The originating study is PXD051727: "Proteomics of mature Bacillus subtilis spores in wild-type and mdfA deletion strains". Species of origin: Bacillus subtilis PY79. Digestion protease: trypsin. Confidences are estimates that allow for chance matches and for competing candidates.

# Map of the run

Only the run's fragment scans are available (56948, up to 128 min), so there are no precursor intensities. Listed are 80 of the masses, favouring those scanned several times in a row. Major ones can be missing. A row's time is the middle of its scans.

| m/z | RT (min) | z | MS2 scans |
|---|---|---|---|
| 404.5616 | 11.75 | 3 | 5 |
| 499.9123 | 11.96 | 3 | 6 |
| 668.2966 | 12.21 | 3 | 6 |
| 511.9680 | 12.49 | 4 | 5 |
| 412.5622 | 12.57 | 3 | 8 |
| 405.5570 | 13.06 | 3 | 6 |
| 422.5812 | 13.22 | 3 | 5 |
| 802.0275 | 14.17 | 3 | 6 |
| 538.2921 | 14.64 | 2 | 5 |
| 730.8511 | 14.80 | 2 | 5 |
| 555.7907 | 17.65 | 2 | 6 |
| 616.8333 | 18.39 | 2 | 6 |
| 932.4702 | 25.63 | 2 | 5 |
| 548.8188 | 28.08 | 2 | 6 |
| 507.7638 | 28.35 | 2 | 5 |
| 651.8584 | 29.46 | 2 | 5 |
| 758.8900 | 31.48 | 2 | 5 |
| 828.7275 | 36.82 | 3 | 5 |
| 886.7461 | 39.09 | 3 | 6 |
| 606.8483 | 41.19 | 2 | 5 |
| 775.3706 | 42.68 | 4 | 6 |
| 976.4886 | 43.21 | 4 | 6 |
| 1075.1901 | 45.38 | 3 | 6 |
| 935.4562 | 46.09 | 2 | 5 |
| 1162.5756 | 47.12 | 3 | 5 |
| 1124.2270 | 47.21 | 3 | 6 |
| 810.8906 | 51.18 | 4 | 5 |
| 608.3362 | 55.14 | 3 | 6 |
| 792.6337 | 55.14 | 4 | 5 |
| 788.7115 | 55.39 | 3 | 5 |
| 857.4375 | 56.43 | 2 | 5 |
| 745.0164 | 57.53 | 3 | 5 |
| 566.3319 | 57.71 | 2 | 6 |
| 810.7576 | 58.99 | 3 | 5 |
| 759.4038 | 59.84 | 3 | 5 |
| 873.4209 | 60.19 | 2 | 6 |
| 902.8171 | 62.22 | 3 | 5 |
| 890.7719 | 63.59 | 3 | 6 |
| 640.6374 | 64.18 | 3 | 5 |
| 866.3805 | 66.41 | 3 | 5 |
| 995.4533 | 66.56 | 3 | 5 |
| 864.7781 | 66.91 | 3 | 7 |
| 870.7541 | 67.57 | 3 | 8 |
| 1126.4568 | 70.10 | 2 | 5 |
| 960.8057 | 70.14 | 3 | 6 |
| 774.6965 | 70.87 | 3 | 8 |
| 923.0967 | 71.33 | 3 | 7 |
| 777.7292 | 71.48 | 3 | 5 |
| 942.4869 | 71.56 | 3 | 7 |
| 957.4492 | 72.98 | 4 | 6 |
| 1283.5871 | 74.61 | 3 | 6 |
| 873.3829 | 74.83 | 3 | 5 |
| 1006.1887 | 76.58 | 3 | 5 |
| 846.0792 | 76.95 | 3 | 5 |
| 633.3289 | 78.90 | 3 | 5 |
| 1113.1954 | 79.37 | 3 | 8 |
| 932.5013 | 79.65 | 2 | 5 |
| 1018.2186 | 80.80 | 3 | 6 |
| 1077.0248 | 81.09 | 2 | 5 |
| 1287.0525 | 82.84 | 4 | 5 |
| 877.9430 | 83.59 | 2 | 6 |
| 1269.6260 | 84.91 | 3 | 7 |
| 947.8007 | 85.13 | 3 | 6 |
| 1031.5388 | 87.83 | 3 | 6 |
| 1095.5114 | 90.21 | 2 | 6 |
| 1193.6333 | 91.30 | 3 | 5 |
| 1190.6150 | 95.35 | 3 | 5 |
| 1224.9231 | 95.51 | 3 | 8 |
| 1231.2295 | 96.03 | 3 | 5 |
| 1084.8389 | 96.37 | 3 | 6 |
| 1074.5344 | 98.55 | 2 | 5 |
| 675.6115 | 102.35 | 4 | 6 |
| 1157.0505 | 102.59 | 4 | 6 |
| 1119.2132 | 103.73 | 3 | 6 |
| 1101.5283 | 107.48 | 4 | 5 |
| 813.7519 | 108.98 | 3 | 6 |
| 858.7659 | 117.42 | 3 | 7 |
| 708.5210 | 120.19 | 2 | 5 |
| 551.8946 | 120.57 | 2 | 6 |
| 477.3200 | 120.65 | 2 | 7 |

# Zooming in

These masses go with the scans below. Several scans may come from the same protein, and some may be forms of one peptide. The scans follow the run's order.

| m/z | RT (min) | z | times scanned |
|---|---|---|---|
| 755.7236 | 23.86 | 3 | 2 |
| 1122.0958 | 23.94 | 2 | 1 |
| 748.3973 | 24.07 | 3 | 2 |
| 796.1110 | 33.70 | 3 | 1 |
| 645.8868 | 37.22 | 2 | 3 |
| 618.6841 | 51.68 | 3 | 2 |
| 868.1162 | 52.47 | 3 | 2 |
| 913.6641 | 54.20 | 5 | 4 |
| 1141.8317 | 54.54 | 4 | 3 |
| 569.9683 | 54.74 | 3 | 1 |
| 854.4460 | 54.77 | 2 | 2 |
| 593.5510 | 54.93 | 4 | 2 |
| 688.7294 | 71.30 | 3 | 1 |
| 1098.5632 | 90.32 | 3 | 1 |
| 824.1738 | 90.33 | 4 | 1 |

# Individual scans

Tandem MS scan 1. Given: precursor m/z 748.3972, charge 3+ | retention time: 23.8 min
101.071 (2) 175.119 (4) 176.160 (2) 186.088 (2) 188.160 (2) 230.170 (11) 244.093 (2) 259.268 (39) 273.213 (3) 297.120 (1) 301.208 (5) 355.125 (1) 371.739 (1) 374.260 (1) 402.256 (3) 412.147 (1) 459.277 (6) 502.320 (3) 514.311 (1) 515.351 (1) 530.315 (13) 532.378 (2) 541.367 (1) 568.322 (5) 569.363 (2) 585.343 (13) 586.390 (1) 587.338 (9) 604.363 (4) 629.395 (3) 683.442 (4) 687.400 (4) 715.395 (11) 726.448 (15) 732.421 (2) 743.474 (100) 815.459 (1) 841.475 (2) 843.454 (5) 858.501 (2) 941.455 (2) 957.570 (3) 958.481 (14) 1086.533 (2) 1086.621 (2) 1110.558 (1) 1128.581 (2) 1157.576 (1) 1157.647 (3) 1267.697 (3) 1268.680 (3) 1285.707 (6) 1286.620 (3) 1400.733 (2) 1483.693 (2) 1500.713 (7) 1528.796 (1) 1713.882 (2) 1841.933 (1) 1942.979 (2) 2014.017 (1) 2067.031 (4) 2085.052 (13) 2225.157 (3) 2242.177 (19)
Peaks accounted for:
- y1 +R, 175.119
- y2 +K(+229.16), 532.378
- y4 +PN, 743.474
- y5 +D, 858.501
- y6 +V, 957.570
- y7 +E, 1086.621
- y8 +A, 1157.647
- y9 +Q, 1285.707
- y10 +D, 1400.733
- y11 +Q, 1528.796
- y13 +GQ, 1713.882
- y15 +GA, 1841.933
- y16 +T, 1942.979
- b1 +(+229.16)-A, 301.208
- b2 +T, 402.256
- b3 +G, 459.277
- b4 +A, 530.315
- b5 +G, 587.338
- b6 +Q, 715.395
- b7 +Q, 843.454
- b8 +D, 958.481
- b9 +Q, 1086.533
- b10 +A, 1157.576
- b11 +E, 1286.620
- b13 +VD, 1500.713
- y2-NH3, 515.351
- y3-NH3, 629.395
- y4-NH3, 726.448
- y5-NH3, 841.475
- y9-H2O, 1267.697
- y9-NH3, 1268.680
- b8-NH3, 941.455
- b13-NH3, 1483.693
- a1, 273.213
- a2, 374.260
- a4, 502.320
- a6, 687.400
- a7, 815.459
- int(GQ), 186.088
- int(QD), 244.093
- int(PNK(+229.16)), 569.363
- imm Q, 101.071
- tag ion, 230.170
Top hit: (+229.16)-ATGAGQQDQAEVDPNK(+229.16)R (high)
Source protein: Dihydrolipoyllysine-residue acetyltransferase component of pyruvate dehydrogenase complex (pdhC, P21883)

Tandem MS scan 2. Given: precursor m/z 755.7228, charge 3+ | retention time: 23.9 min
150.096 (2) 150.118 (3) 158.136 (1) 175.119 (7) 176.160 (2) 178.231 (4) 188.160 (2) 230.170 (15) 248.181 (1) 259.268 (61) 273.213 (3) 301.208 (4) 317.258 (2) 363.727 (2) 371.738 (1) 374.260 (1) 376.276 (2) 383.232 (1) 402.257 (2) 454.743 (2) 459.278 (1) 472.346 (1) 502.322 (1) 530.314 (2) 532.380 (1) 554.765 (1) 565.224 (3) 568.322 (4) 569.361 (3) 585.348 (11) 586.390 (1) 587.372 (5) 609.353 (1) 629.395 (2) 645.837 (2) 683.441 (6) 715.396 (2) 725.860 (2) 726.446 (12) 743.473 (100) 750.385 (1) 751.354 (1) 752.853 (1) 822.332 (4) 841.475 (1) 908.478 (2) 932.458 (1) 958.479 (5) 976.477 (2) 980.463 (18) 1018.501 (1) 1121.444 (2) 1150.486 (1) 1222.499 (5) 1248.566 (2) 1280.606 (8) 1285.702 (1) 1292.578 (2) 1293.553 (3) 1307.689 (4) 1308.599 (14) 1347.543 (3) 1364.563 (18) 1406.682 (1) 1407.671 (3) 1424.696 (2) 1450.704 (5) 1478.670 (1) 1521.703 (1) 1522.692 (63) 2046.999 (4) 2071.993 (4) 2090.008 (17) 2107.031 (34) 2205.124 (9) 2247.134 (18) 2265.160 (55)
Relative to scan 1, the neutral mass is about 21.98 Da heavier. Shared peaks include scan 1's b2, b3, b4, b6, y1, y2, y4 and y9. Moved by the same mass: that scan's b8 to 980.463, b11 to 1308.599, b13 to 1522.692.
Peaks accounted for:
- y1 +R, 175.119
- y2 +K(+229.16), 532.380
- y4 +PN, 743.473
- y9, 1285.702
- y15++, 932.458
- b1 +(+229.16)-A, 301.208
- b2 +T, 402.257
- b3 +G, 459.278
- b4 +A, 530.314
- b6 +GQ, 715.396
- b8 +QD(+21.98), 980.463
- b11 +QAE, 1308.599
- b12 +V, 1407.671
- b13 +D, 1522.692
- y3-NH3, 629.395
- y4-NH3, 726.446
- y4-NH3++, 363.727
- y5-NH3, 841.475
- a1, 273.213
- a2, 374.260
- a4, 502.322
- a11, 1280.606
- parent, 2265.160
- int(PNK(+229.16)), 569.361
- tag ion, 230.170
Top hit: (+229.16)-ATGAGQQDQAEVDPNK(+229.16)R and a sodium ion in place of a proton (+21.982 Da), position not fixed by the fragments (fairly high)
Source protein: Dihydrolipoyllysine-residue acetyltransferase component of pyruvate dehydrogenase complex (pdhC, P21883)

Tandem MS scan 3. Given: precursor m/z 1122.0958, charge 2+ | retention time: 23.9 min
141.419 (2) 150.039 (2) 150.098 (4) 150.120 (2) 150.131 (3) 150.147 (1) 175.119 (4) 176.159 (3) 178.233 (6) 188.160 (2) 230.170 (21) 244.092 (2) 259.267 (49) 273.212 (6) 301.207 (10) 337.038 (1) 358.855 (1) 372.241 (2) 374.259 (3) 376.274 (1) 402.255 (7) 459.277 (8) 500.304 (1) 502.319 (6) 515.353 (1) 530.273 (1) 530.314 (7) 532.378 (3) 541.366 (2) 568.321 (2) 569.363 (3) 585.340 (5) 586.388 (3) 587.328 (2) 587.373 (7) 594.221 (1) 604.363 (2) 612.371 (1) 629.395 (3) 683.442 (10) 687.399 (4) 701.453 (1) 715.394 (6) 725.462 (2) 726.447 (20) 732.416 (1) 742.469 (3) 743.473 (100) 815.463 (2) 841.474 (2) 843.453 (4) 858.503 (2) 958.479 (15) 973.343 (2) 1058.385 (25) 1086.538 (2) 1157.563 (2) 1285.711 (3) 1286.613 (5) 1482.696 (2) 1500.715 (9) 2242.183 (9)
Same neutral mass as scan 1, in a different charge state and at about the same time. The peaks in common include that scan's b9, b11, b13, y1, y2, y4, y5 and y9.
Peaks accounted for:
- y1 +R, 175.119
- y2 +K(+229.16), 532.378
- y4 +PN, 743.473
- y5 +D, 858.503
- y9, 1285.711
- b1 +(+229.16)-A, 301.207
- b2 +T, 402.255
- b3 +G, 459.277
- b4 +A, 530.314
- b6 +GQ, 715.394
- b7 +Q, 843.453
- b8 +D, 958.479
- b9 +Q, 1086.538
- b11 +AE, 1286.613
- b13 +VD, 1500.715
- y2-NH3, 515.353
- y3-NH3, 629.395
- y4-H2O, 725.462
- y4-NH3, 726.447
- y5-NH3, 841.474
- b13-H2O, 1482.696
- a1, 273.212
- a2, 374.259
- a4, 502.319
- a6, 687.399
- a7, 815.463
- int(QD), 244.092
- int(PNK(+229.16)), 569.363
- tag ion, 230.170
Top hit: (+229.16)-ATGAGQQDQAEVDPNK(+229.16)R (high)
Source protein: Dihydrolipoyllysine-residue acetyltransferase component of pyruvate dehydrogenase complex (pdhC, P21883)

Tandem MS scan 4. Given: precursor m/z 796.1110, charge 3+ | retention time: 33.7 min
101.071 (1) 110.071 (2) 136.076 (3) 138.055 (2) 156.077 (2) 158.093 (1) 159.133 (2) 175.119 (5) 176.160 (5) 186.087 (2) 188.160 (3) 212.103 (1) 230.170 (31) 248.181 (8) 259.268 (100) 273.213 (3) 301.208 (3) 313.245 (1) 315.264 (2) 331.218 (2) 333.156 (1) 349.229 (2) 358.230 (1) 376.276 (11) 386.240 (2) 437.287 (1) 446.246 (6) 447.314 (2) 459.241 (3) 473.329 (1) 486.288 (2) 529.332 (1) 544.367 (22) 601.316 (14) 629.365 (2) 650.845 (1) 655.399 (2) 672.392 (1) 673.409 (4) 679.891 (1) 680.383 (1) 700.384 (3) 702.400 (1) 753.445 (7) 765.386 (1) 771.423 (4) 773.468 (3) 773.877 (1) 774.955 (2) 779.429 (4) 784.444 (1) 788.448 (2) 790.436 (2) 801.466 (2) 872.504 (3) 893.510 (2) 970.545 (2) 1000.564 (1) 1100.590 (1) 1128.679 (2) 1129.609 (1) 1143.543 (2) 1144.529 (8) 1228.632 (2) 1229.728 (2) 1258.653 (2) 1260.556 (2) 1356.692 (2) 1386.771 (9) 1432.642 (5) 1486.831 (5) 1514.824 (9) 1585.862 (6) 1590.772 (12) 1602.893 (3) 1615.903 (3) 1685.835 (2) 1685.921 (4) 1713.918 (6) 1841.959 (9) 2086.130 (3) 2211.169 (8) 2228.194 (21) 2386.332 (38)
Peaks accounted for:
- y1 +K(+229.16), 376.276
- y2 +A, 447.314
- y3 +P, 544.367
- y4 +E, 673.409
- y5 +Q, 801.466
- y6 +A, 872.504
- y7 +Q, 1000.564
- y8 +E, 1129.609
- y9 +E, 1258.653
- y10 +K(+229.16), 1615.903
- y12++ +VA, 893.510
- y15 +GQD, 2086.130
- b1 +(+229.16)-A, 301.208
- b2 +G, 358.230
- b3 +Q, 486.288
- b4 +D, 601.316
- b5 +V, 700.384
- b6 +A, 771.423
- b7 +K(+229.16), 1128.679
- b8++ +E, 629.365
- b9 +E, 1386.771
- b10 +Q, 1514.824
- b11 +A, 1585.862
- b12 +Q, 1713.918
- y4-H2O, 655.399
- y5-NH3, 784.444
- a1, 273.213
- a5, 672.392
- a10, 1486.831
- a12, 1685.921
- parent-NH3+++, 790.436
- parent, 2386.332
- imm Q, 101.071
- tag ion, 230.170
Top hit: (+229.16)-AGQDVAK(+229.16)EEQAQEPAK(+229.16) (high)
Source protein: Dihydrolipoyllysine-residue acetyltransferase component of pyruvate dehydrogenase complex (pdhC, P21883)

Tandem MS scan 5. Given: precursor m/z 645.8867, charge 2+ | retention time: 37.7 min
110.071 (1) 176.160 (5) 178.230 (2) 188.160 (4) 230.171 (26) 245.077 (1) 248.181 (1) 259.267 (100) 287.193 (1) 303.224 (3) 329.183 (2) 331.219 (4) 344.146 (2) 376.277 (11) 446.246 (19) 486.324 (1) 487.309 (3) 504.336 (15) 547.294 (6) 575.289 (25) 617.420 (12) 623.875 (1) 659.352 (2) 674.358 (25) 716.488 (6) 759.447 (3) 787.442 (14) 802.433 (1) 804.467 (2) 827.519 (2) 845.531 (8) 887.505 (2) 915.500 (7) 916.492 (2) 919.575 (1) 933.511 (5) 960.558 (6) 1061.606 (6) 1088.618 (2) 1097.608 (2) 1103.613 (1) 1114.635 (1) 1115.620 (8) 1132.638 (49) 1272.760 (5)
Peaks accounted for:
- y1 +K(+229.16), 376.277
- y2 +Q, 504.336
- y3 +I, 617.420
- y4 +V, 716.488
- y5 +E, 845.531
- y6 +D, 960.558
- b1 +(+229.16)-T, 331.219
- b2 +D, 446.246
- b3 +E, 575.289
- b4 +V, 674.358
- b5 +I, 787.442
- b6 +Q, 915.500
- y2-H2O, 486.324
- y2-NH3, 487.309
- y5-H2O, 827.519
- a1, 303.224
- a3, 547.294
- a5, 759.447
- a6, 887.505
- int(DE), 245.077
- int(DEV), 344.146
- tag ion, 230.171
Top hit: (+229.16)-TDEVIQK(+229.16) (high)
Source protein: Dihydrolipoyllysine-residue acetyltransferase component of pyruvate dehydrogenase complex (pdhC, P21883)

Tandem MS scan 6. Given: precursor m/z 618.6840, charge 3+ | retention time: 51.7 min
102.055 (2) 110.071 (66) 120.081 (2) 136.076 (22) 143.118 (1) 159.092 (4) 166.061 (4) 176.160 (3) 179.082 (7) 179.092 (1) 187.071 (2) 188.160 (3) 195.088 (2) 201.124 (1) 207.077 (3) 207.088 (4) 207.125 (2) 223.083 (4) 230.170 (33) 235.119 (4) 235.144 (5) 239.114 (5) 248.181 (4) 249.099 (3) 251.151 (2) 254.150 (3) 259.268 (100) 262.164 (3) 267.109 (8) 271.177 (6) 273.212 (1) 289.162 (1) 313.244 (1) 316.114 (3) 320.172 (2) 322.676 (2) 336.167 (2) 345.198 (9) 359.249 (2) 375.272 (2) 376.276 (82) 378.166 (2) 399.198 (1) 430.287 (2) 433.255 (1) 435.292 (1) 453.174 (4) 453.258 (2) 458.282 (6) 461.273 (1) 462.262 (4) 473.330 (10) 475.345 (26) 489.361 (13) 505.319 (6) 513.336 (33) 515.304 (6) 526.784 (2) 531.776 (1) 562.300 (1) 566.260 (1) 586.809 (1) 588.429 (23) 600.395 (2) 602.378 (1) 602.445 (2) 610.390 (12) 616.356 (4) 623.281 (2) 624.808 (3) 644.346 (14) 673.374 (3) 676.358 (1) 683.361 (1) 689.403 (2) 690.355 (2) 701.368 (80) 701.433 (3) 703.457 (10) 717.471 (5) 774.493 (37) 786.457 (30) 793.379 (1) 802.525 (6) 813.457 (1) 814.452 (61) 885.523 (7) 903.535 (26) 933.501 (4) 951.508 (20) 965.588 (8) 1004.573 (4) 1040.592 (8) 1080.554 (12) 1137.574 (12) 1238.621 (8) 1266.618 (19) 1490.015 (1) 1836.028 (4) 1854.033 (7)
Peaks accounted for:
- y1 +K(+229.16), 376.276
- y2 +V, 475.345
- y3 +I, 588.429
- y4 +E, 717.471
- y5 +G, 774.493
- y6 +E, 903.535
- y7 +H, 1040.592
- b1 +(+229.16)-D, 345.198
- b2 +I, 458.282
- b3 +G, 515.304
- b4 +E, 644.346
- b5 +G, 701.368
- b6 +I, 814.452
- b7 +H, 951.508
- b8 +E, 1080.554
- b9 +G, 1137.574
- b10 +E, 1266.618
- b11++ +I, 690.355
- y1-NH3, 359.249
- y6-H2O, 885.523
- b5-H2O, 683.361
- b7-H2O, 933.501
- b8-H2O++, 531.776
- b10-H2O++, 624.808
- a2, 430.287
- a5, 673.374
- a6, 786.457
- a10, 1238.621
- parent, 1854.033
- int(GE), 187.071
- int(HE-CO), 239.114
- int(HE-H2O), 249.099
- int(IH), 251.151
- int(HE), 267.109
- int(EGE), 316.114
- int(HEGE), 453.174
- imm E, 102.055
- imm H, 110.071
- tag ion, 230.170
Top hit: (+229.16)-DIGEGIHEGEIVK(+229.16) (high)
Source protein: Dihydrolipoyllysine-residue acetyltransferase component of pyruvate dehydrogenase complex (pdhC, P21883)

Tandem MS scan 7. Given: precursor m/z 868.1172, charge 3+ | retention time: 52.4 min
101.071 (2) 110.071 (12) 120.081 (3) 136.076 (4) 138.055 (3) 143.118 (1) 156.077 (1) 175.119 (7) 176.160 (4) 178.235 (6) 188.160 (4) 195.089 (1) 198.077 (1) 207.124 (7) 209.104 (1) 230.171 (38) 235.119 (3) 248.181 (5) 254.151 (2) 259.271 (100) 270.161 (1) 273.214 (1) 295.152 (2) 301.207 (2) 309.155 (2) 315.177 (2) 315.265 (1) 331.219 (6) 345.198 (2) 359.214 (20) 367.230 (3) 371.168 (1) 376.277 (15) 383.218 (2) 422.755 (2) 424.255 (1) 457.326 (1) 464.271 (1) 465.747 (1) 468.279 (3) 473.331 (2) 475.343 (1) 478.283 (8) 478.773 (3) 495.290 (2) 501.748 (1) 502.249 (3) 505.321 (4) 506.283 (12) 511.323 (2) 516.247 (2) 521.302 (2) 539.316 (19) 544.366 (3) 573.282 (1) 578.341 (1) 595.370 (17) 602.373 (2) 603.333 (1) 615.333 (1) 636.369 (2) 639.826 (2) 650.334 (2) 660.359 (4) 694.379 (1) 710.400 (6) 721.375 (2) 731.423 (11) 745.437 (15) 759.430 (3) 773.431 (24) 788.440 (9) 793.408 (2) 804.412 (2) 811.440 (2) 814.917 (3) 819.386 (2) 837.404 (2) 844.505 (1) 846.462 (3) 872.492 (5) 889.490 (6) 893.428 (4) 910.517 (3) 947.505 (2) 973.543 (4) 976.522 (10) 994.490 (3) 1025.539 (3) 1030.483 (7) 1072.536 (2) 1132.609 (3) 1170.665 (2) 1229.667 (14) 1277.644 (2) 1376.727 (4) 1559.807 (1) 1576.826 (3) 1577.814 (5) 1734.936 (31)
Peaks accounted for:
- y1 +R, 175.119
- y3 +AH, 383.218
- y5 +LV, 595.370
- y6 +N(+0.98), 710.400
- y7 +T, 811.440
- y8 +V, 910.517
- y9 +D, 1025.539
- y14++, 814.917
- b1 +(+229.16)-H, 367.230
- b2 +T, 468.279
- b3 +A, 539.316
- b3++, 270.161
- b4 +P, 636.369
- b5 +H, 773.431
- b6 +V, 872.492
- b7 +T, 973.543
- b12, 1576.826
- y2-NH3, 295.152
- y4-H2O, 464.271
- y5-NH3, 578.341
- b3-H2O, 521.302
- b13-H2O++, 837.404
- a3, 511.323
- a5, 745.437
- a6, 844.505
- imm H, 110.071
- tag ion, 230.171
Top hit: (+229.16)-HTAPHVTLM(+15.99)DEVDVTN(+0.98)LVAHR isolated at M+1 (fairly high)
Source protein: Dihydrolipoyllysine-residue acetyltransferase component of pyruvate dehydrogenase complex (pdhC, P21883)

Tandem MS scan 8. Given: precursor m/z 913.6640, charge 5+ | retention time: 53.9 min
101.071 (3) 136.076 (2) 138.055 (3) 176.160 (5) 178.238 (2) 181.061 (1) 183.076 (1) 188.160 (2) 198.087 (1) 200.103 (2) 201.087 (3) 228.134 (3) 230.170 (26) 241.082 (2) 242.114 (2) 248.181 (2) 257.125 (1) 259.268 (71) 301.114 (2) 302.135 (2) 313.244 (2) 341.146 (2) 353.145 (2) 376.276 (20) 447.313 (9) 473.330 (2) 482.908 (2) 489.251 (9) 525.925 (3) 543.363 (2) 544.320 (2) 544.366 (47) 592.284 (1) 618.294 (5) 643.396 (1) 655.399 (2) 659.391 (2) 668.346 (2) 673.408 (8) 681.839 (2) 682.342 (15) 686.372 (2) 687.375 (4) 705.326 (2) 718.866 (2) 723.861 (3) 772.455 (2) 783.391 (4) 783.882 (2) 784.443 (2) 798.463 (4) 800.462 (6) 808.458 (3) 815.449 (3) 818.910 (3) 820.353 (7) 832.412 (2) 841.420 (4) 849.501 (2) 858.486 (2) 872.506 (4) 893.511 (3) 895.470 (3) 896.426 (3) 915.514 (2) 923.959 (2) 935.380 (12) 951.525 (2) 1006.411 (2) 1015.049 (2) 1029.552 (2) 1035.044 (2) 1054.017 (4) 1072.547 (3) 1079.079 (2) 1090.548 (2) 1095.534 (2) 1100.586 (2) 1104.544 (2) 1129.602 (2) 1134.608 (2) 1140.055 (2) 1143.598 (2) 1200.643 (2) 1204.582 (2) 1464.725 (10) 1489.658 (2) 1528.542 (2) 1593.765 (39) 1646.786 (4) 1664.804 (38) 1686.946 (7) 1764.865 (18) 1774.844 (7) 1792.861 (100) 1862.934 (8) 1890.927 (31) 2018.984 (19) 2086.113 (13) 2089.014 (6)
Compared with scan 4, this peptide measures about 2177.97 Da heavier. Recurring here: scan 4's y1, y2, y3, y4, y6, y8, y12++ and y15.
Peaks accounted for:
- y1 +K(+229.16), 376.276
- y2 +A, 447.313
- y3 +P, 544.366
- y4 +E, 673.408
- y6 +AQ, 872.506
- y8 +EQ, 1129.602
- y10++ +K(+229.16)E, 808.458
- y11 +A, 1686.946
- y12++ +V, 893.511
- y14++ +QD, 1015.049
- y15 +G, 2086.113
- y16++ +A, 1079.079
- y17++ +E, 1143.598
- b3 +(+229.16)-GSD, 489.251
- b4 +E, 618.294
- b5 +S, 705.326
- b6 +D, 820.353
- b7 +D, 935.380
- b8 +A, 1006.411
- b9++ +K(+229.16), 682.342
- b10 +T, 1464.725
- b11 +E, 1593.765
- b12 +A, 1664.804
- b13 +Q, 1792.861
- b16++ +VQS, 1054.017
- b17++ +T, 1104.544
- b18++ +A, 1140.055
- b19++ +E, 1204.582
- y4-H2O, 655.399
- y5-NH3, 784.443
- y15-NH3++, 1035.044
- y17-H2O++, 1134.608
- b10-H2O++, 723.861
- b12-H2O, 1646.786
- b13-H2O, 1774.844
- b16-H2O, 2089.014
- b17-H2O++, 1095.534
- a13, 1764.865
- int(EA-H2O), 183.076
- int(AQ), 200.103
- int(EA), 201.087
- int(QV), 228.134
- int(AGQ), 257.125
- int(GQD), 301.114
- int(TEA), 302.135
- int(DVAK(+229.16)), 643.396
- int(AK(+229.16)TE), 659.391
- imm Q, 101.071
- tag ion, 230.170
Top hit: (+229.16)-GSDESDDAK(+229.16)TEAQVQSTAEAGQDVAK(+229.16)EEQAQEPAK(+229.16) (high)
Source protein: Dihydrolipoyllysine-residue acetyltransferase component of pyruvate dehydrogenase complex (pdhC, P21883)

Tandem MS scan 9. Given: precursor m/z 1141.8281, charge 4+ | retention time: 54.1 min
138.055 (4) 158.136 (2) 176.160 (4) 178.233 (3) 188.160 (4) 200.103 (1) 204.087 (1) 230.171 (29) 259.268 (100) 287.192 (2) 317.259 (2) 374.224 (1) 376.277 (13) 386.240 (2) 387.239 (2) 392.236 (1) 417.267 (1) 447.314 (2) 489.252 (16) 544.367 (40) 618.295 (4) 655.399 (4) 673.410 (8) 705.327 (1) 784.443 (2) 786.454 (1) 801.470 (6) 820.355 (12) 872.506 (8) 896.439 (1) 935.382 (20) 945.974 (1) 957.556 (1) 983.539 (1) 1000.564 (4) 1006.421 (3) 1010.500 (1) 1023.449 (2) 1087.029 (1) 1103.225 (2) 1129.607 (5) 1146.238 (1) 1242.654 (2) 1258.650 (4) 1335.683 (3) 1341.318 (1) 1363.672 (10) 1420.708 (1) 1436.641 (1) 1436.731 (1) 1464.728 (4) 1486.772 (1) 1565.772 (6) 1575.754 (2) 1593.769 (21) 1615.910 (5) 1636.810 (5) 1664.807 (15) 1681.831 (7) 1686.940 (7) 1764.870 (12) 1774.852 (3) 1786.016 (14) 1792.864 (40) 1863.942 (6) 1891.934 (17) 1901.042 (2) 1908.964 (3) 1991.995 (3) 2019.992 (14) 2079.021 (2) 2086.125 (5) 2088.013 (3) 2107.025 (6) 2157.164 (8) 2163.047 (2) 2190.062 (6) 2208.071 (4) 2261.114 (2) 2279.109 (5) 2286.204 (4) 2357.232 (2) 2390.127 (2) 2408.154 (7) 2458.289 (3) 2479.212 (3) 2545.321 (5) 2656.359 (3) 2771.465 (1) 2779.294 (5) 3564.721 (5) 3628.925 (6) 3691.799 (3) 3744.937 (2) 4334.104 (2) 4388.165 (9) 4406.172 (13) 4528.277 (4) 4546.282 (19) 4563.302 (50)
The same neutral mass as scan 8, in a different charge state and at about the same time. Recurring here: that scan's y1, y2, y3, y4, y6, y8, y11 and y15.
Peaks accounted for:
- y1 +K(+229.16), 376.277
- y2 +A, 447.314
- y3 +P, 544.367
- y4 +E, 673.410
- y5 +Q, 801.470
- y6 +A, 872.506
- y7 +Q, 1000.564
- y8 +E, 1129.607
- y9 +E, 1258.650
- y10 +K(+229.16), 1615.910
- y11 +A, 1686.940
- y12 +V, 1786.016
- y13 +D, 1901.042
- y15 +GQ, 2086.125
- y16 +A, 2157.164
- y17 +E, 2286.204
- y18 +A, 2357.232
- y19 +T, 2458.289
- y20 +S, 2545.321
- y29, 3744.937
- b1 +(+229.16)-G, 287.192
- b2 +S, 374.224
- b3 +D, 489.252
- b4 +E, 618.295
- b5 +S, 705.327
- b6 +D, 820.355
- b7 +D, 935.382
- b8 +A, 1006.421
- b9 +K(+229.16), 1363.672
- b10 +T, 1464.728
- b11 +E, 1593.769
- b12 +A, 1664.807
- b13 +Q, 1792.864
- b14 +V, 1891.934
- b15 +Q, 2019.992
- b15++, 1010.500
- b16 +S, 2107.025
- b17 +T, 2208.071
- b18 +A, 2279.109
- b19 +E, 2408.154
- b23, 2779.294
- b28, 3564.721
- y4-H2O, 655.399
- y5-NH3, 784.443
- y5-H2O++, 392.236
- y7-NH3, 983.539
- y21-NH3, 2656.359
- b11-H2O, 1575.754
- b13-H2O, 1774.852
- b17-H2O, 2190.062
- b18-H2O, 2261.114
- b19-H2O, 2390.127
- a9, 1335.683
- a10, 1436.731
- a11, 1565.772
- a12, 1636.810
- a13, 1764.870
- a14, 1863.942
- a15, 1991.995
- a16, 2079.021
- int(AQ), 200.103
- tag ion, 230.171
Top hit: (+229.16)-GSDESDDAK(+229.16)TEAQVQSTAEAGQDVAK(+229.16)EEQAQEPAK(+229.16) (high)
Source protein: Dihydrolipoyllysine-residue acetyltransferase component of pyruvate dehydrogenase complex (pdhC, P21883)

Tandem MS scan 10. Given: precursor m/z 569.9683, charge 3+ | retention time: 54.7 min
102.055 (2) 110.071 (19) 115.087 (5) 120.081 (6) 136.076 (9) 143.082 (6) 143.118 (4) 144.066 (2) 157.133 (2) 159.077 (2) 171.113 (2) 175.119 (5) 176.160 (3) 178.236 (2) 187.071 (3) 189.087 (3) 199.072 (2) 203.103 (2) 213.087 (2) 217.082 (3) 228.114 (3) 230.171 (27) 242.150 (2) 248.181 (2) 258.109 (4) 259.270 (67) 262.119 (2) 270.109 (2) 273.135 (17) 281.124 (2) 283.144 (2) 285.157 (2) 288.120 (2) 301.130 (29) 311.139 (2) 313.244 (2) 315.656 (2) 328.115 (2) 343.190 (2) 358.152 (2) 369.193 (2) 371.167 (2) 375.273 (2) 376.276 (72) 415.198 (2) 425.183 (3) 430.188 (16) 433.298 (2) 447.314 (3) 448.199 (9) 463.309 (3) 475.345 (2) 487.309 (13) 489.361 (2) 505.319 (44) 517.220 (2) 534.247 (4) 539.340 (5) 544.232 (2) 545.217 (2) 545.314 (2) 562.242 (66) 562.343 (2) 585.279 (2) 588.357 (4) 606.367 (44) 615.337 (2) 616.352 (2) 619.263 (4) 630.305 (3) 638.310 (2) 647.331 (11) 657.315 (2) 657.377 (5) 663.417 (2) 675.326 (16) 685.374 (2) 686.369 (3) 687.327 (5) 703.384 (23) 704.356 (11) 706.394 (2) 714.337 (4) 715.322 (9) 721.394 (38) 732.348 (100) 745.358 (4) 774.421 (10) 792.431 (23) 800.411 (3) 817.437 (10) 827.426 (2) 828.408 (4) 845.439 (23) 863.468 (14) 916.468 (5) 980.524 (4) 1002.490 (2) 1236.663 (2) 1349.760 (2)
Peaks accounted for:
- y1 +K(+229.16), 376.276
- y2 +E, 505.319
- y3 +T, 606.367
- y4 +D, 721.394
- y5 +A, 792.431
- y6 +A, 863.468
- b2 +HY, 301.130
- b3 +F, 448.199
- b4 +N, 562.242
- b5 +I, 675.326
- b6 +G, 732.348
- b7 +I, 845.439
- b8 +A, 916.468
- y2-H2O, 487.309
- y3-H2O, 588.357
- y4-H2O, 703.384
- y5-H2O, 774.421
- b3-H2O, 430.188
- b4-H2O, 544.232
- b4-NH3, 545.217
- b5-H2O, 657.315
- b6-H2O, 714.337
- b6-NH3, 715.322
- b7-H2O, 827.426
- b7-NH3, 828.408
- a2, 273.135
- a4, 534.247
- a5, 647.331
- a6, 704.356
- a7, 817.437
- int(AA-CO), 115.087
- int(AA), 143.082
- int(IG-CO), 143.118
- int(AD-CO), 159.077
- int(IG), 171.113
- int(AD), 187.071
- int(DT-CO), 189.087
- int(DT-H2O), 199.072
- int(DT), 217.082
- int(GIA), 242.150
- int(AAD), 258.109
- int(FN), 262.119
- int(ADT-H2O), 270.109
- int(YF-CO), 283.144
- int(NIG), 285.157
- int(ADT), 288.120
- int(YF), 311.139
- int(YFN), 425.183
- imm E, 102.055
- imm H, 110.071
- imm F, 120.081
- imm Y, 136.076
- tag ion, 230.171
Top hit: HYFNIGIAADTEK(+229.16) (high)
Source protein: Dihydrolipoyllysine-residue acetyltransferase component of pyruvate dehydrogenase complex (pdhC, P21883)

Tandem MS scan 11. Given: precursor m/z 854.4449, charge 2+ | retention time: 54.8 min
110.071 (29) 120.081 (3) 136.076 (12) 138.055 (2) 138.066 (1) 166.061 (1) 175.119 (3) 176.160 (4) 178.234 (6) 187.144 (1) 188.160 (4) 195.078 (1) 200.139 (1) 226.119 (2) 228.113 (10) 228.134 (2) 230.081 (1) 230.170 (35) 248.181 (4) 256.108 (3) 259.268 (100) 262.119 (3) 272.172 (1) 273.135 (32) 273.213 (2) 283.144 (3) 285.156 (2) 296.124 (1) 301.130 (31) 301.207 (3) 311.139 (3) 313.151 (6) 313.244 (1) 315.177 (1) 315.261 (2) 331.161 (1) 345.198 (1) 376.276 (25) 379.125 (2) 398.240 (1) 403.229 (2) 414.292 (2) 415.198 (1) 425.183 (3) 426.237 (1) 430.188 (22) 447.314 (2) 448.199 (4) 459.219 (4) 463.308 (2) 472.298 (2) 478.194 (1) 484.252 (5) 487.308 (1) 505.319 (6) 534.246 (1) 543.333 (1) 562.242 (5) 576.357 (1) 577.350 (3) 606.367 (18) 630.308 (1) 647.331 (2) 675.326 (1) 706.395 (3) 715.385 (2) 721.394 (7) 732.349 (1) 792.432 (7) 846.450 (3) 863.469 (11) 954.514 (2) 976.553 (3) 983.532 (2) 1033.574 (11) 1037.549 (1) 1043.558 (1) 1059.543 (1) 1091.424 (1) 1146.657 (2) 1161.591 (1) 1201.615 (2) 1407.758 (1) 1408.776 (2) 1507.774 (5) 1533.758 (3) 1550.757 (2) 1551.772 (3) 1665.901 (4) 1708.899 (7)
Same neutral mass as scan 10, in a different charge state and at about the same time. Recurring here: scan 10's b5, b6, y1, y2, y3, y4, y5 and y6.
Peaks accounted for:
- y1 +K(+229.16), 376.276
- y2 +E, 505.319
- y3 +T, 606.367
- y4 +D, 721.394
- y5 +A, 792.432
- y6 +A, 863.469
- y7 +I, 976.553
- y8 +G, 1033.574
- y9 +I, 1146.657
- y11 +FN, 1407.758
- b2 +HY, 301.130
- b3 +F, 448.199
- b4 +N, 562.242
- b5 +I, 675.326
- b6 +G, 732.349
- y2-H2O, 487.308
- y6-NH3, 846.450
- b3-H2O, 430.188
- a2, 273.135
- a4, 534.246
- a5, 647.331
- int(NI-CO), 200.139
- int(NI), 228.134
- int(FN), 262.119
- int(YF-CO), 283.144
- int(NIG), 285.156
- int(YF), 311.139
- int(NIGI), 398.240
- int(YFN), 425.183
- imm H, 110.071
- imm F, 120.081
- imm Y, 136.076
- tag ion, 230.170
Top hit: HYFNIGIAADTEK(+229.16) (high)
Source protein: Dihydrolipoyllysine-residue acetyltransferase component of pyruvate dehydrogenase complex (pdhC, P21883)

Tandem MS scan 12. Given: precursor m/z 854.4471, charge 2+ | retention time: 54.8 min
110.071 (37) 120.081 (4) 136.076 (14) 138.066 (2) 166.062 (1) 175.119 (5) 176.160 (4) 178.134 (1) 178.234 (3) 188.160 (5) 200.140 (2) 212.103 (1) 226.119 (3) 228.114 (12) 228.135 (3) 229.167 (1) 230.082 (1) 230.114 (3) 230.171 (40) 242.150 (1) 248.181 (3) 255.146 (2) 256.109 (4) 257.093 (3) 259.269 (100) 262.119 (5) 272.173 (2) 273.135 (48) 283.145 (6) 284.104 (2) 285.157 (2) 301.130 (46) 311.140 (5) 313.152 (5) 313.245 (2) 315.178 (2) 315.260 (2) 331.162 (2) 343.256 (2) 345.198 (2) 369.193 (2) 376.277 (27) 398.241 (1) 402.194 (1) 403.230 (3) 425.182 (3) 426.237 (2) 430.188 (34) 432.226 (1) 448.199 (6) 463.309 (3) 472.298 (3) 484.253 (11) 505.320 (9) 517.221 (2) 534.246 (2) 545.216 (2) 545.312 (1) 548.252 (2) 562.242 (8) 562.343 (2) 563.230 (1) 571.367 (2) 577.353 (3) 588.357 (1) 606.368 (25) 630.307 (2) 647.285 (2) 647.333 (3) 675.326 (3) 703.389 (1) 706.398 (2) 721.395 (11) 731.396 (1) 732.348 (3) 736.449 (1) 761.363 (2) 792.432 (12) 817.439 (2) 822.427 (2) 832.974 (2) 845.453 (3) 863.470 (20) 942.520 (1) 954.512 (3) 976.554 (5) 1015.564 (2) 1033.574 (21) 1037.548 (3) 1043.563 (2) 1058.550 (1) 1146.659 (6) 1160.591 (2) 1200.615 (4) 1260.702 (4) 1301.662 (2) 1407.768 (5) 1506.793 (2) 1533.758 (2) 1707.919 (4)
Same neutral mass as scan 10, in a different charge state and at about the same time. The peaks in common include scan 10's b5, b6, y1, y2, y3, y4, y5 and y6.
Peaks accounted for:
- y1 +K(+229.16), 376.277
- y2 +E, 505.320
- y3 +T, 606.368
- y4 +D, 721.395
- y5 +A, 792.432
- y6 +A, 863.470
- y7 +I, 976.554
- y8 +G, 1033.574
- y9 +I, 1146.659
- y10 +N, 1260.702
- y11 +F, 1407.768
- b2 +HY, 301.130
- b3 +F, 448.199
- b4 +N, 562.242
- b5 +I, 675.326
- b6 +G, 732.348
- y3-H2O, 588.357
- y4-H2O, 703.389
- y8-H2O, 1015.564
- b3-H2O, 430.188
- b4-NH3, 545.216
- a2, 273.135
- a4, 534.246
- a5, 647.333
- parent-H2O++, 845.453
- int(NI-CO), 200.140
- int(NI), 228.135
- int(GIA), 242.150
- int(FN), 262.119
- int(YF-CO), 283.145
- int(NIG), 285.157
- int(YF), 311.140
- int(NIGI), 398.241
- int(YFN), 425.182
- int(FNIG), 432.226
- imm H, 110.071
- imm F, 120.081
- imm Y, 136.076
- tag ion, 230.171
Top hit: HYFNIGIAADTEK(+229.16) (high)
Source protein: Dihydrolipoyllysine-residue acetyltransferase component of pyruvate dehydrogenase complex (pdhC, P21883)

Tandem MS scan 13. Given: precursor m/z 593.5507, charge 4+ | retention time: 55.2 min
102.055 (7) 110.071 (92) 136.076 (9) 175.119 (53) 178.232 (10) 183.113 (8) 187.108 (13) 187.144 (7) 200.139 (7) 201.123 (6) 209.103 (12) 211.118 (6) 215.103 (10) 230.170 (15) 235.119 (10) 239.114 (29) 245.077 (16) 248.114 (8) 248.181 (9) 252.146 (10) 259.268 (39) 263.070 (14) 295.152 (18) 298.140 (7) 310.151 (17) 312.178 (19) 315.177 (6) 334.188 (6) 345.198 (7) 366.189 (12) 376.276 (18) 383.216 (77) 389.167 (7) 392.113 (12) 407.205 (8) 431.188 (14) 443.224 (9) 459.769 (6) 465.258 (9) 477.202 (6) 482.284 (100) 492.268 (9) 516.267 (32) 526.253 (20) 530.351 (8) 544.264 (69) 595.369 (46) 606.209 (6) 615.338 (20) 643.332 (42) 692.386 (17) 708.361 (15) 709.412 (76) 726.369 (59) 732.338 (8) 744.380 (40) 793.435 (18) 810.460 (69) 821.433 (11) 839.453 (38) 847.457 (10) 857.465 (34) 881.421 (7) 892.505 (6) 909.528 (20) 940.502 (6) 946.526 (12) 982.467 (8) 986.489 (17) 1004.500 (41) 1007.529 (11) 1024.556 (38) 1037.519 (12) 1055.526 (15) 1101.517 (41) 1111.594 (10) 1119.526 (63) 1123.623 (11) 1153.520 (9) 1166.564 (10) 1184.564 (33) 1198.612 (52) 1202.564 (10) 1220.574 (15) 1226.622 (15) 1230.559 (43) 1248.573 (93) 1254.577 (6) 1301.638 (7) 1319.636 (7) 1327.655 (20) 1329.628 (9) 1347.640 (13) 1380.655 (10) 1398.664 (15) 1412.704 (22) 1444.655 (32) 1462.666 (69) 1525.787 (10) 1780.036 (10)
Peaks accounted for:
- y1 +R, 175.119
- y2 +H, 312.178
- y3 +A, 383.216
- y4 +V, 482.284
- y5 +L, 595.369
- y6 +N, 709.412
- y7 +T, 810.460
- y8 +V, 909.528
- y9 +D, 1024.556
- y10 +V, 1123.623
- b2 +HT, 239.114
- b3 +A, 310.151
- b4 +P, 407.205
- b5 +H, 544.264
- b6 +V, 643.332
- b7 +T, 744.380
- b8 +L, 857.465
- b9 +M(+15.99), 1004.500
- b10 +D, 1119.526
- b11 +E, 1248.573
- b12 +V, 1347.640
- b13 +D, 1462.666
- y2-NH3, 295.152
- y3-NH3, 366.189
- y4-NH3, 465.258
- y6-NH3, 692.386
- y7-NH3, 793.435
- y8-NH3, 892.505
- y9-NH3, 1007.529
- b5-H2O, 526.253
- b7-H2O, 726.369
- b8-H2O, 839.453
- b9-CH4SO, 940.502
- b9-H2O, 986.489
- b10-CH4SO, 1055.526
- b10-H2O, 1101.517
- b11-CH4SO, 1184.564
- b11-H2O, 1230.559
- b12-H2O, 1329.628
- b13-CH4SO, 1398.664
- b13-H2O, 1444.655
- a2, 211.118
- a5, 516.267
- a6, 615.338
- a11, 1220.574
- a12, 1319.636
- int(VT-H2O), 183.113
- int(VD-CO), 187.108
- int(VT), 201.123
- int(AH), 209.103
- int(VD), 215.103
- int(PH), 235.119
- int(DE), 245.077
- int(M(+15.99)D), 263.070
- int(PHV), 334.188
- int(M(+15.99)DE), 392.113
- int(TLM(+15.99)D), 477.202
- imm E, 102.055
- imm H, 110.071
Top hit: HTAPHVTLM(+15.99)DEVDVTNLVAHR (high)
Source protein: Dihydrolipoyllysine-residue acetyltransferase component of pyruvate dehydrogenase complex (pdhC, P21883)

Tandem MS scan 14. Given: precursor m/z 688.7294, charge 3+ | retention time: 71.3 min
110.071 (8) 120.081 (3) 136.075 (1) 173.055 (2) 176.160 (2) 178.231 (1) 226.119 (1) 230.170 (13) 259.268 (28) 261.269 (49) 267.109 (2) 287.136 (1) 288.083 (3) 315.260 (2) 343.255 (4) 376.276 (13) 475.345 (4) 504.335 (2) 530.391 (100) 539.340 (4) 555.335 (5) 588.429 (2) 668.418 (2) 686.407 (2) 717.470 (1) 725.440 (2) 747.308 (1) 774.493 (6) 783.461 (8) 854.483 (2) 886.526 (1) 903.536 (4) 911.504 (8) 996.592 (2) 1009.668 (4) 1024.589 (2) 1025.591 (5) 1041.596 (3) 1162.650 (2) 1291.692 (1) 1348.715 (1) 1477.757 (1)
Relative to scan 6, the neutral mass is about 210.14 Da heavier. The peaks in common include scan 6's y1, y2, y3, y4, y5 and y6. Moved by the same mass: scan 6's b1 to 555.335 (b3 here), b2 to 668.418 (b4 here), b3 to 725.440 (b5 here), b4 to 854.483 (b6 here), b5 to 911.504 (b7 here).
Peaks accounted for:
- y1 +K(+229.16), 376.276
- y2 +V, 475.345
- y3 +I, 588.429
- y4 +E, 717.470
- y5 +G, 774.493
- y6 +E, 903.536
- b1 +(+229.16)-L, 343.255
- b3 +PD, 555.335
- b4 +I, 668.418
- b5 +G, 725.440
- b6 +E, 854.483
- b7 +G, 911.504
- b8 +I, 1024.589
- a1, 315.260
- a8, 996.592
- imm H, 110.071
- tag ion, 230.170
Top hit: (+229.16)-LPDIGEGIHEGEIVK(+229.16) (high)
Source protein: Dihydrolipoyllysine-residue acetyltransferase component of pyruvate dehydrogenase complex (pdhC, P21883)

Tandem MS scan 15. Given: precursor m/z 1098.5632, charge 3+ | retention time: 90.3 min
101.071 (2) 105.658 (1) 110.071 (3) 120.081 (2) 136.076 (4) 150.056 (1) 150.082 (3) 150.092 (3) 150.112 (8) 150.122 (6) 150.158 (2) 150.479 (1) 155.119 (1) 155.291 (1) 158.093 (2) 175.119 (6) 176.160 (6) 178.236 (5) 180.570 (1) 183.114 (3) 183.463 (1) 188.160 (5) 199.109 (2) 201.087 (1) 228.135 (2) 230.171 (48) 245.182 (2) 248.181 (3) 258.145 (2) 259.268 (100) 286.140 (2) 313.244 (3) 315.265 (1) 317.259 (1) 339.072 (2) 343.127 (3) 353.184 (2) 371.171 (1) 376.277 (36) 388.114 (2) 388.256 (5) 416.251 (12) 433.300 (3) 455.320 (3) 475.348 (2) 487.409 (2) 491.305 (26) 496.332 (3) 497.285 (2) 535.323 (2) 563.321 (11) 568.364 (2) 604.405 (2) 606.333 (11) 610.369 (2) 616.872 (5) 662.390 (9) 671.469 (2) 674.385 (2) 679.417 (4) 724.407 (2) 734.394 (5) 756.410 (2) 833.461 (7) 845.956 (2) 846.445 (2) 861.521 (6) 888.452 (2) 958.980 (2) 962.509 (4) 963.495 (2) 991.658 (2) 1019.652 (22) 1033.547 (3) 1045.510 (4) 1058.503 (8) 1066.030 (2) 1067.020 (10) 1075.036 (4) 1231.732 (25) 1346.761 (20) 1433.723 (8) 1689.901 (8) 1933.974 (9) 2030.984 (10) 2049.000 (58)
Peaks accounted for:
- y1 +K(+229.16), 376.277
- y2 +D, 491.305
- y3 +N(+0.98), 606.333
- y4 +Q, 734.394
- y5 +V, 833.461
- y6 +E, 962.509
- y7 +A, 1033.547
- b1 +(+229.16)-W, 416.251
- b2 +F, 563.321
- b3 +V, 662.390
- b4 +K(+229.16), 1019.652
- b6 +PN(+0.98), 1231.732
- b7 +D, 1346.761
- b10 +EVD, 1689.901
- b12 +ED, 1933.974
- b13 +D, 2049.000
- b12-NH3++, 958.980
- b13-H2O, 2030.984
- b14-NH3++, 1066.030
- a1, 388.256
- a2, 535.323
- a4, 991.658
- int(AE), 201.087
- int(VQ), 228.135
- int(K(+229.16)P), 455.320
- int(FVK(+229.16)), 604.405
- imm Q, 101.071
- imm F, 120.081
- tag ion, 230.171
Top hit: (+229.16)-WFVK(+229.16)PN(+0.98)DEVDEDDVLAEVQN(+0.98)DK(+229.16) (high)
Source protein: Dihydrolipoyllysine-residue acetyltransferase component of pyruvate dehydrogenase complex (pdhC, P21883)

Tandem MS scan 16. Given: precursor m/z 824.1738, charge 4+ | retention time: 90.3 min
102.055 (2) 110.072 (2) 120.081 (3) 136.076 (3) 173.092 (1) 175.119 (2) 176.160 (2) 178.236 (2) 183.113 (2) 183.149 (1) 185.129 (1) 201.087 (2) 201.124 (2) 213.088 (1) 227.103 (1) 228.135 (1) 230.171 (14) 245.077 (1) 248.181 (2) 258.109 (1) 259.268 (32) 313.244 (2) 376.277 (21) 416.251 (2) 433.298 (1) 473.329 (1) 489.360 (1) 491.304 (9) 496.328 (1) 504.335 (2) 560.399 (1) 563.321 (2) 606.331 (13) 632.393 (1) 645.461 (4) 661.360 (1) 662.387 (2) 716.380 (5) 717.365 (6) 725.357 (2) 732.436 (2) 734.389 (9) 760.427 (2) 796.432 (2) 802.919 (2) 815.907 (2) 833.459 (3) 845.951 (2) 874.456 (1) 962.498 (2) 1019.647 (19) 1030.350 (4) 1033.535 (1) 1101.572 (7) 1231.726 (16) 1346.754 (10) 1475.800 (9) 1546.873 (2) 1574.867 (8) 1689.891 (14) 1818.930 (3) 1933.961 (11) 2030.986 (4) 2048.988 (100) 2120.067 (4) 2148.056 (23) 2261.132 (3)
The same neutral mass as scan 15, in a different charge state and at about the same time. The peaks in common include that scan's b13, y1, y2, y3, y4, y5, y6 and y7.
Peaks accounted for:
- y1 +K(+229.16), 376.277
- y2 +D, 491.304
- y3 +N(+0.98), 606.331
- y4 +Q, 734.389
- y5 +V, 833.459
- y6 +E, 962.498
- y7 +A, 1033.535
- b1 +(+229.16)-W, 416.251
- b2 +F, 563.321
- b3 +V, 662.387
- b4 +K(+229.16), 1019.647
- b6 +PN(+0.98), 1231.726
- b7 +D, 1346.754
- b8 +E, 1475.800
- b9 +V, 1574.867
- b10 +D, 1689.891
- b11 +E, 1818.930
- b12 +D, 1933.961
- b13 +D, 2048.988
- b14 +V, 2148.056
- b15 +L, 2261.132
- y4-H2O, 716.380
- y4-NH3, 717.365
- b13-H2O, 2030.986
- a9, 1546.873
- a14, 2120.067
- int(AE-CO), 173.092
- int(LA), 185.129
- int(AE), 201.087
- int(PN(+0.98)), 213.088
- int(VQ), 228.135
- int(DE), 245.077
- imm E, 102.055
- imm F, 120.081
- tag ion, 230.171
Top hit: (+229.16)-WFVK(+229.16)PN(+0.98)DEVDEDDVLAEVQN(+0.98)DK(+229.16) (high)
Source protein: Dihydrolipoyllysine-residue acetyltransferase component of pyruvate dehydrogenase complex (pdhC, P21883)

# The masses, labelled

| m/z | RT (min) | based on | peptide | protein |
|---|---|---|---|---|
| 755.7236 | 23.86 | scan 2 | (+229.16)-ATGAGQQDQAEVDPNK(+229.16)R, carrying a sodium ion in place of a proton (+21.982 Da) at an undetermined site | pdhC |
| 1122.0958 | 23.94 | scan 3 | (+229.16)-ATGAGQQDQAEVDPNK(+229.16)R | pdhC |
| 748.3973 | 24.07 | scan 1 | (+229.16)-ATGAGQQDQAEVDPNK(+229.16)R | pdhC |
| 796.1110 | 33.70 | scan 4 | (+229.16)-AGQDVAK(+229.16)EEQAQEPAK(+229.16) | pdhC |
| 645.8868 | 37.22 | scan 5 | (+229.16)-TDEVIQK(+229.16) | pdhC |
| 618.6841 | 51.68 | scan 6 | (+229.16)-DIGEGIHEGEIVK(+229.16) | pdhC |
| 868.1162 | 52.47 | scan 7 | (+229.16)-HTAPHVTLM(+15.99)DEVDVTN(+0.98)LVAHR isolated at M+1 | pdhC |
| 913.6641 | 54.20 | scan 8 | (+229.16)-GSDESDDAK(+229.16)TEAQVQSTAEAGQDVAK(+229.16)EEQAQEPAK(+229.16) | pdhC |
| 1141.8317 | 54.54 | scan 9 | (+229.16)-GSDESDDAK(+229.16)TEAQVQSTAEAGQDVAK(+229.16)EEQAQEPAK(+229.16) | pdhC |
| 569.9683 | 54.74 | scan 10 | HYFNIGIAADTEK(+229.16) | pdhC |
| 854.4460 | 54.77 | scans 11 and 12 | HYFNIGIAADTEK(+229.16) | pdhC |
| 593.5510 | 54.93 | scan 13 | HTAPHVTLM(+15.99)DEVDVTNLVAHR | pdhC |
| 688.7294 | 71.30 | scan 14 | (+229.16)-LPDIGEGIHEGEIVK(+229.16) | pdhC |
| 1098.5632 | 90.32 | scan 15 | (+229.16)-WFVK(+229.16)PN(+0.98)DEVDEDDVLAEVQN(+0.98)DK(+229.16) | pdhC |
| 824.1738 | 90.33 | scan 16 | (+229.16)-WFVK(+229.16)PN(+0.98)DEVDEDDVLAEVQN(+0.98)DK(+229.16) | pdhC |

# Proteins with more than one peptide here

- Scans 1, 2, 3, 4, 5, 6, 7, 8, 9, 10, 11, 12, 13, 14, 15 and 16: 9 peptides of Dihydrolipoyllysine-residue acetyltransferase component of pyruvate dehydrogenase complex (pdhC, P21883). These scans cover residues 7-43, 88-139, 233-253 and 295-314 of its 442 residues.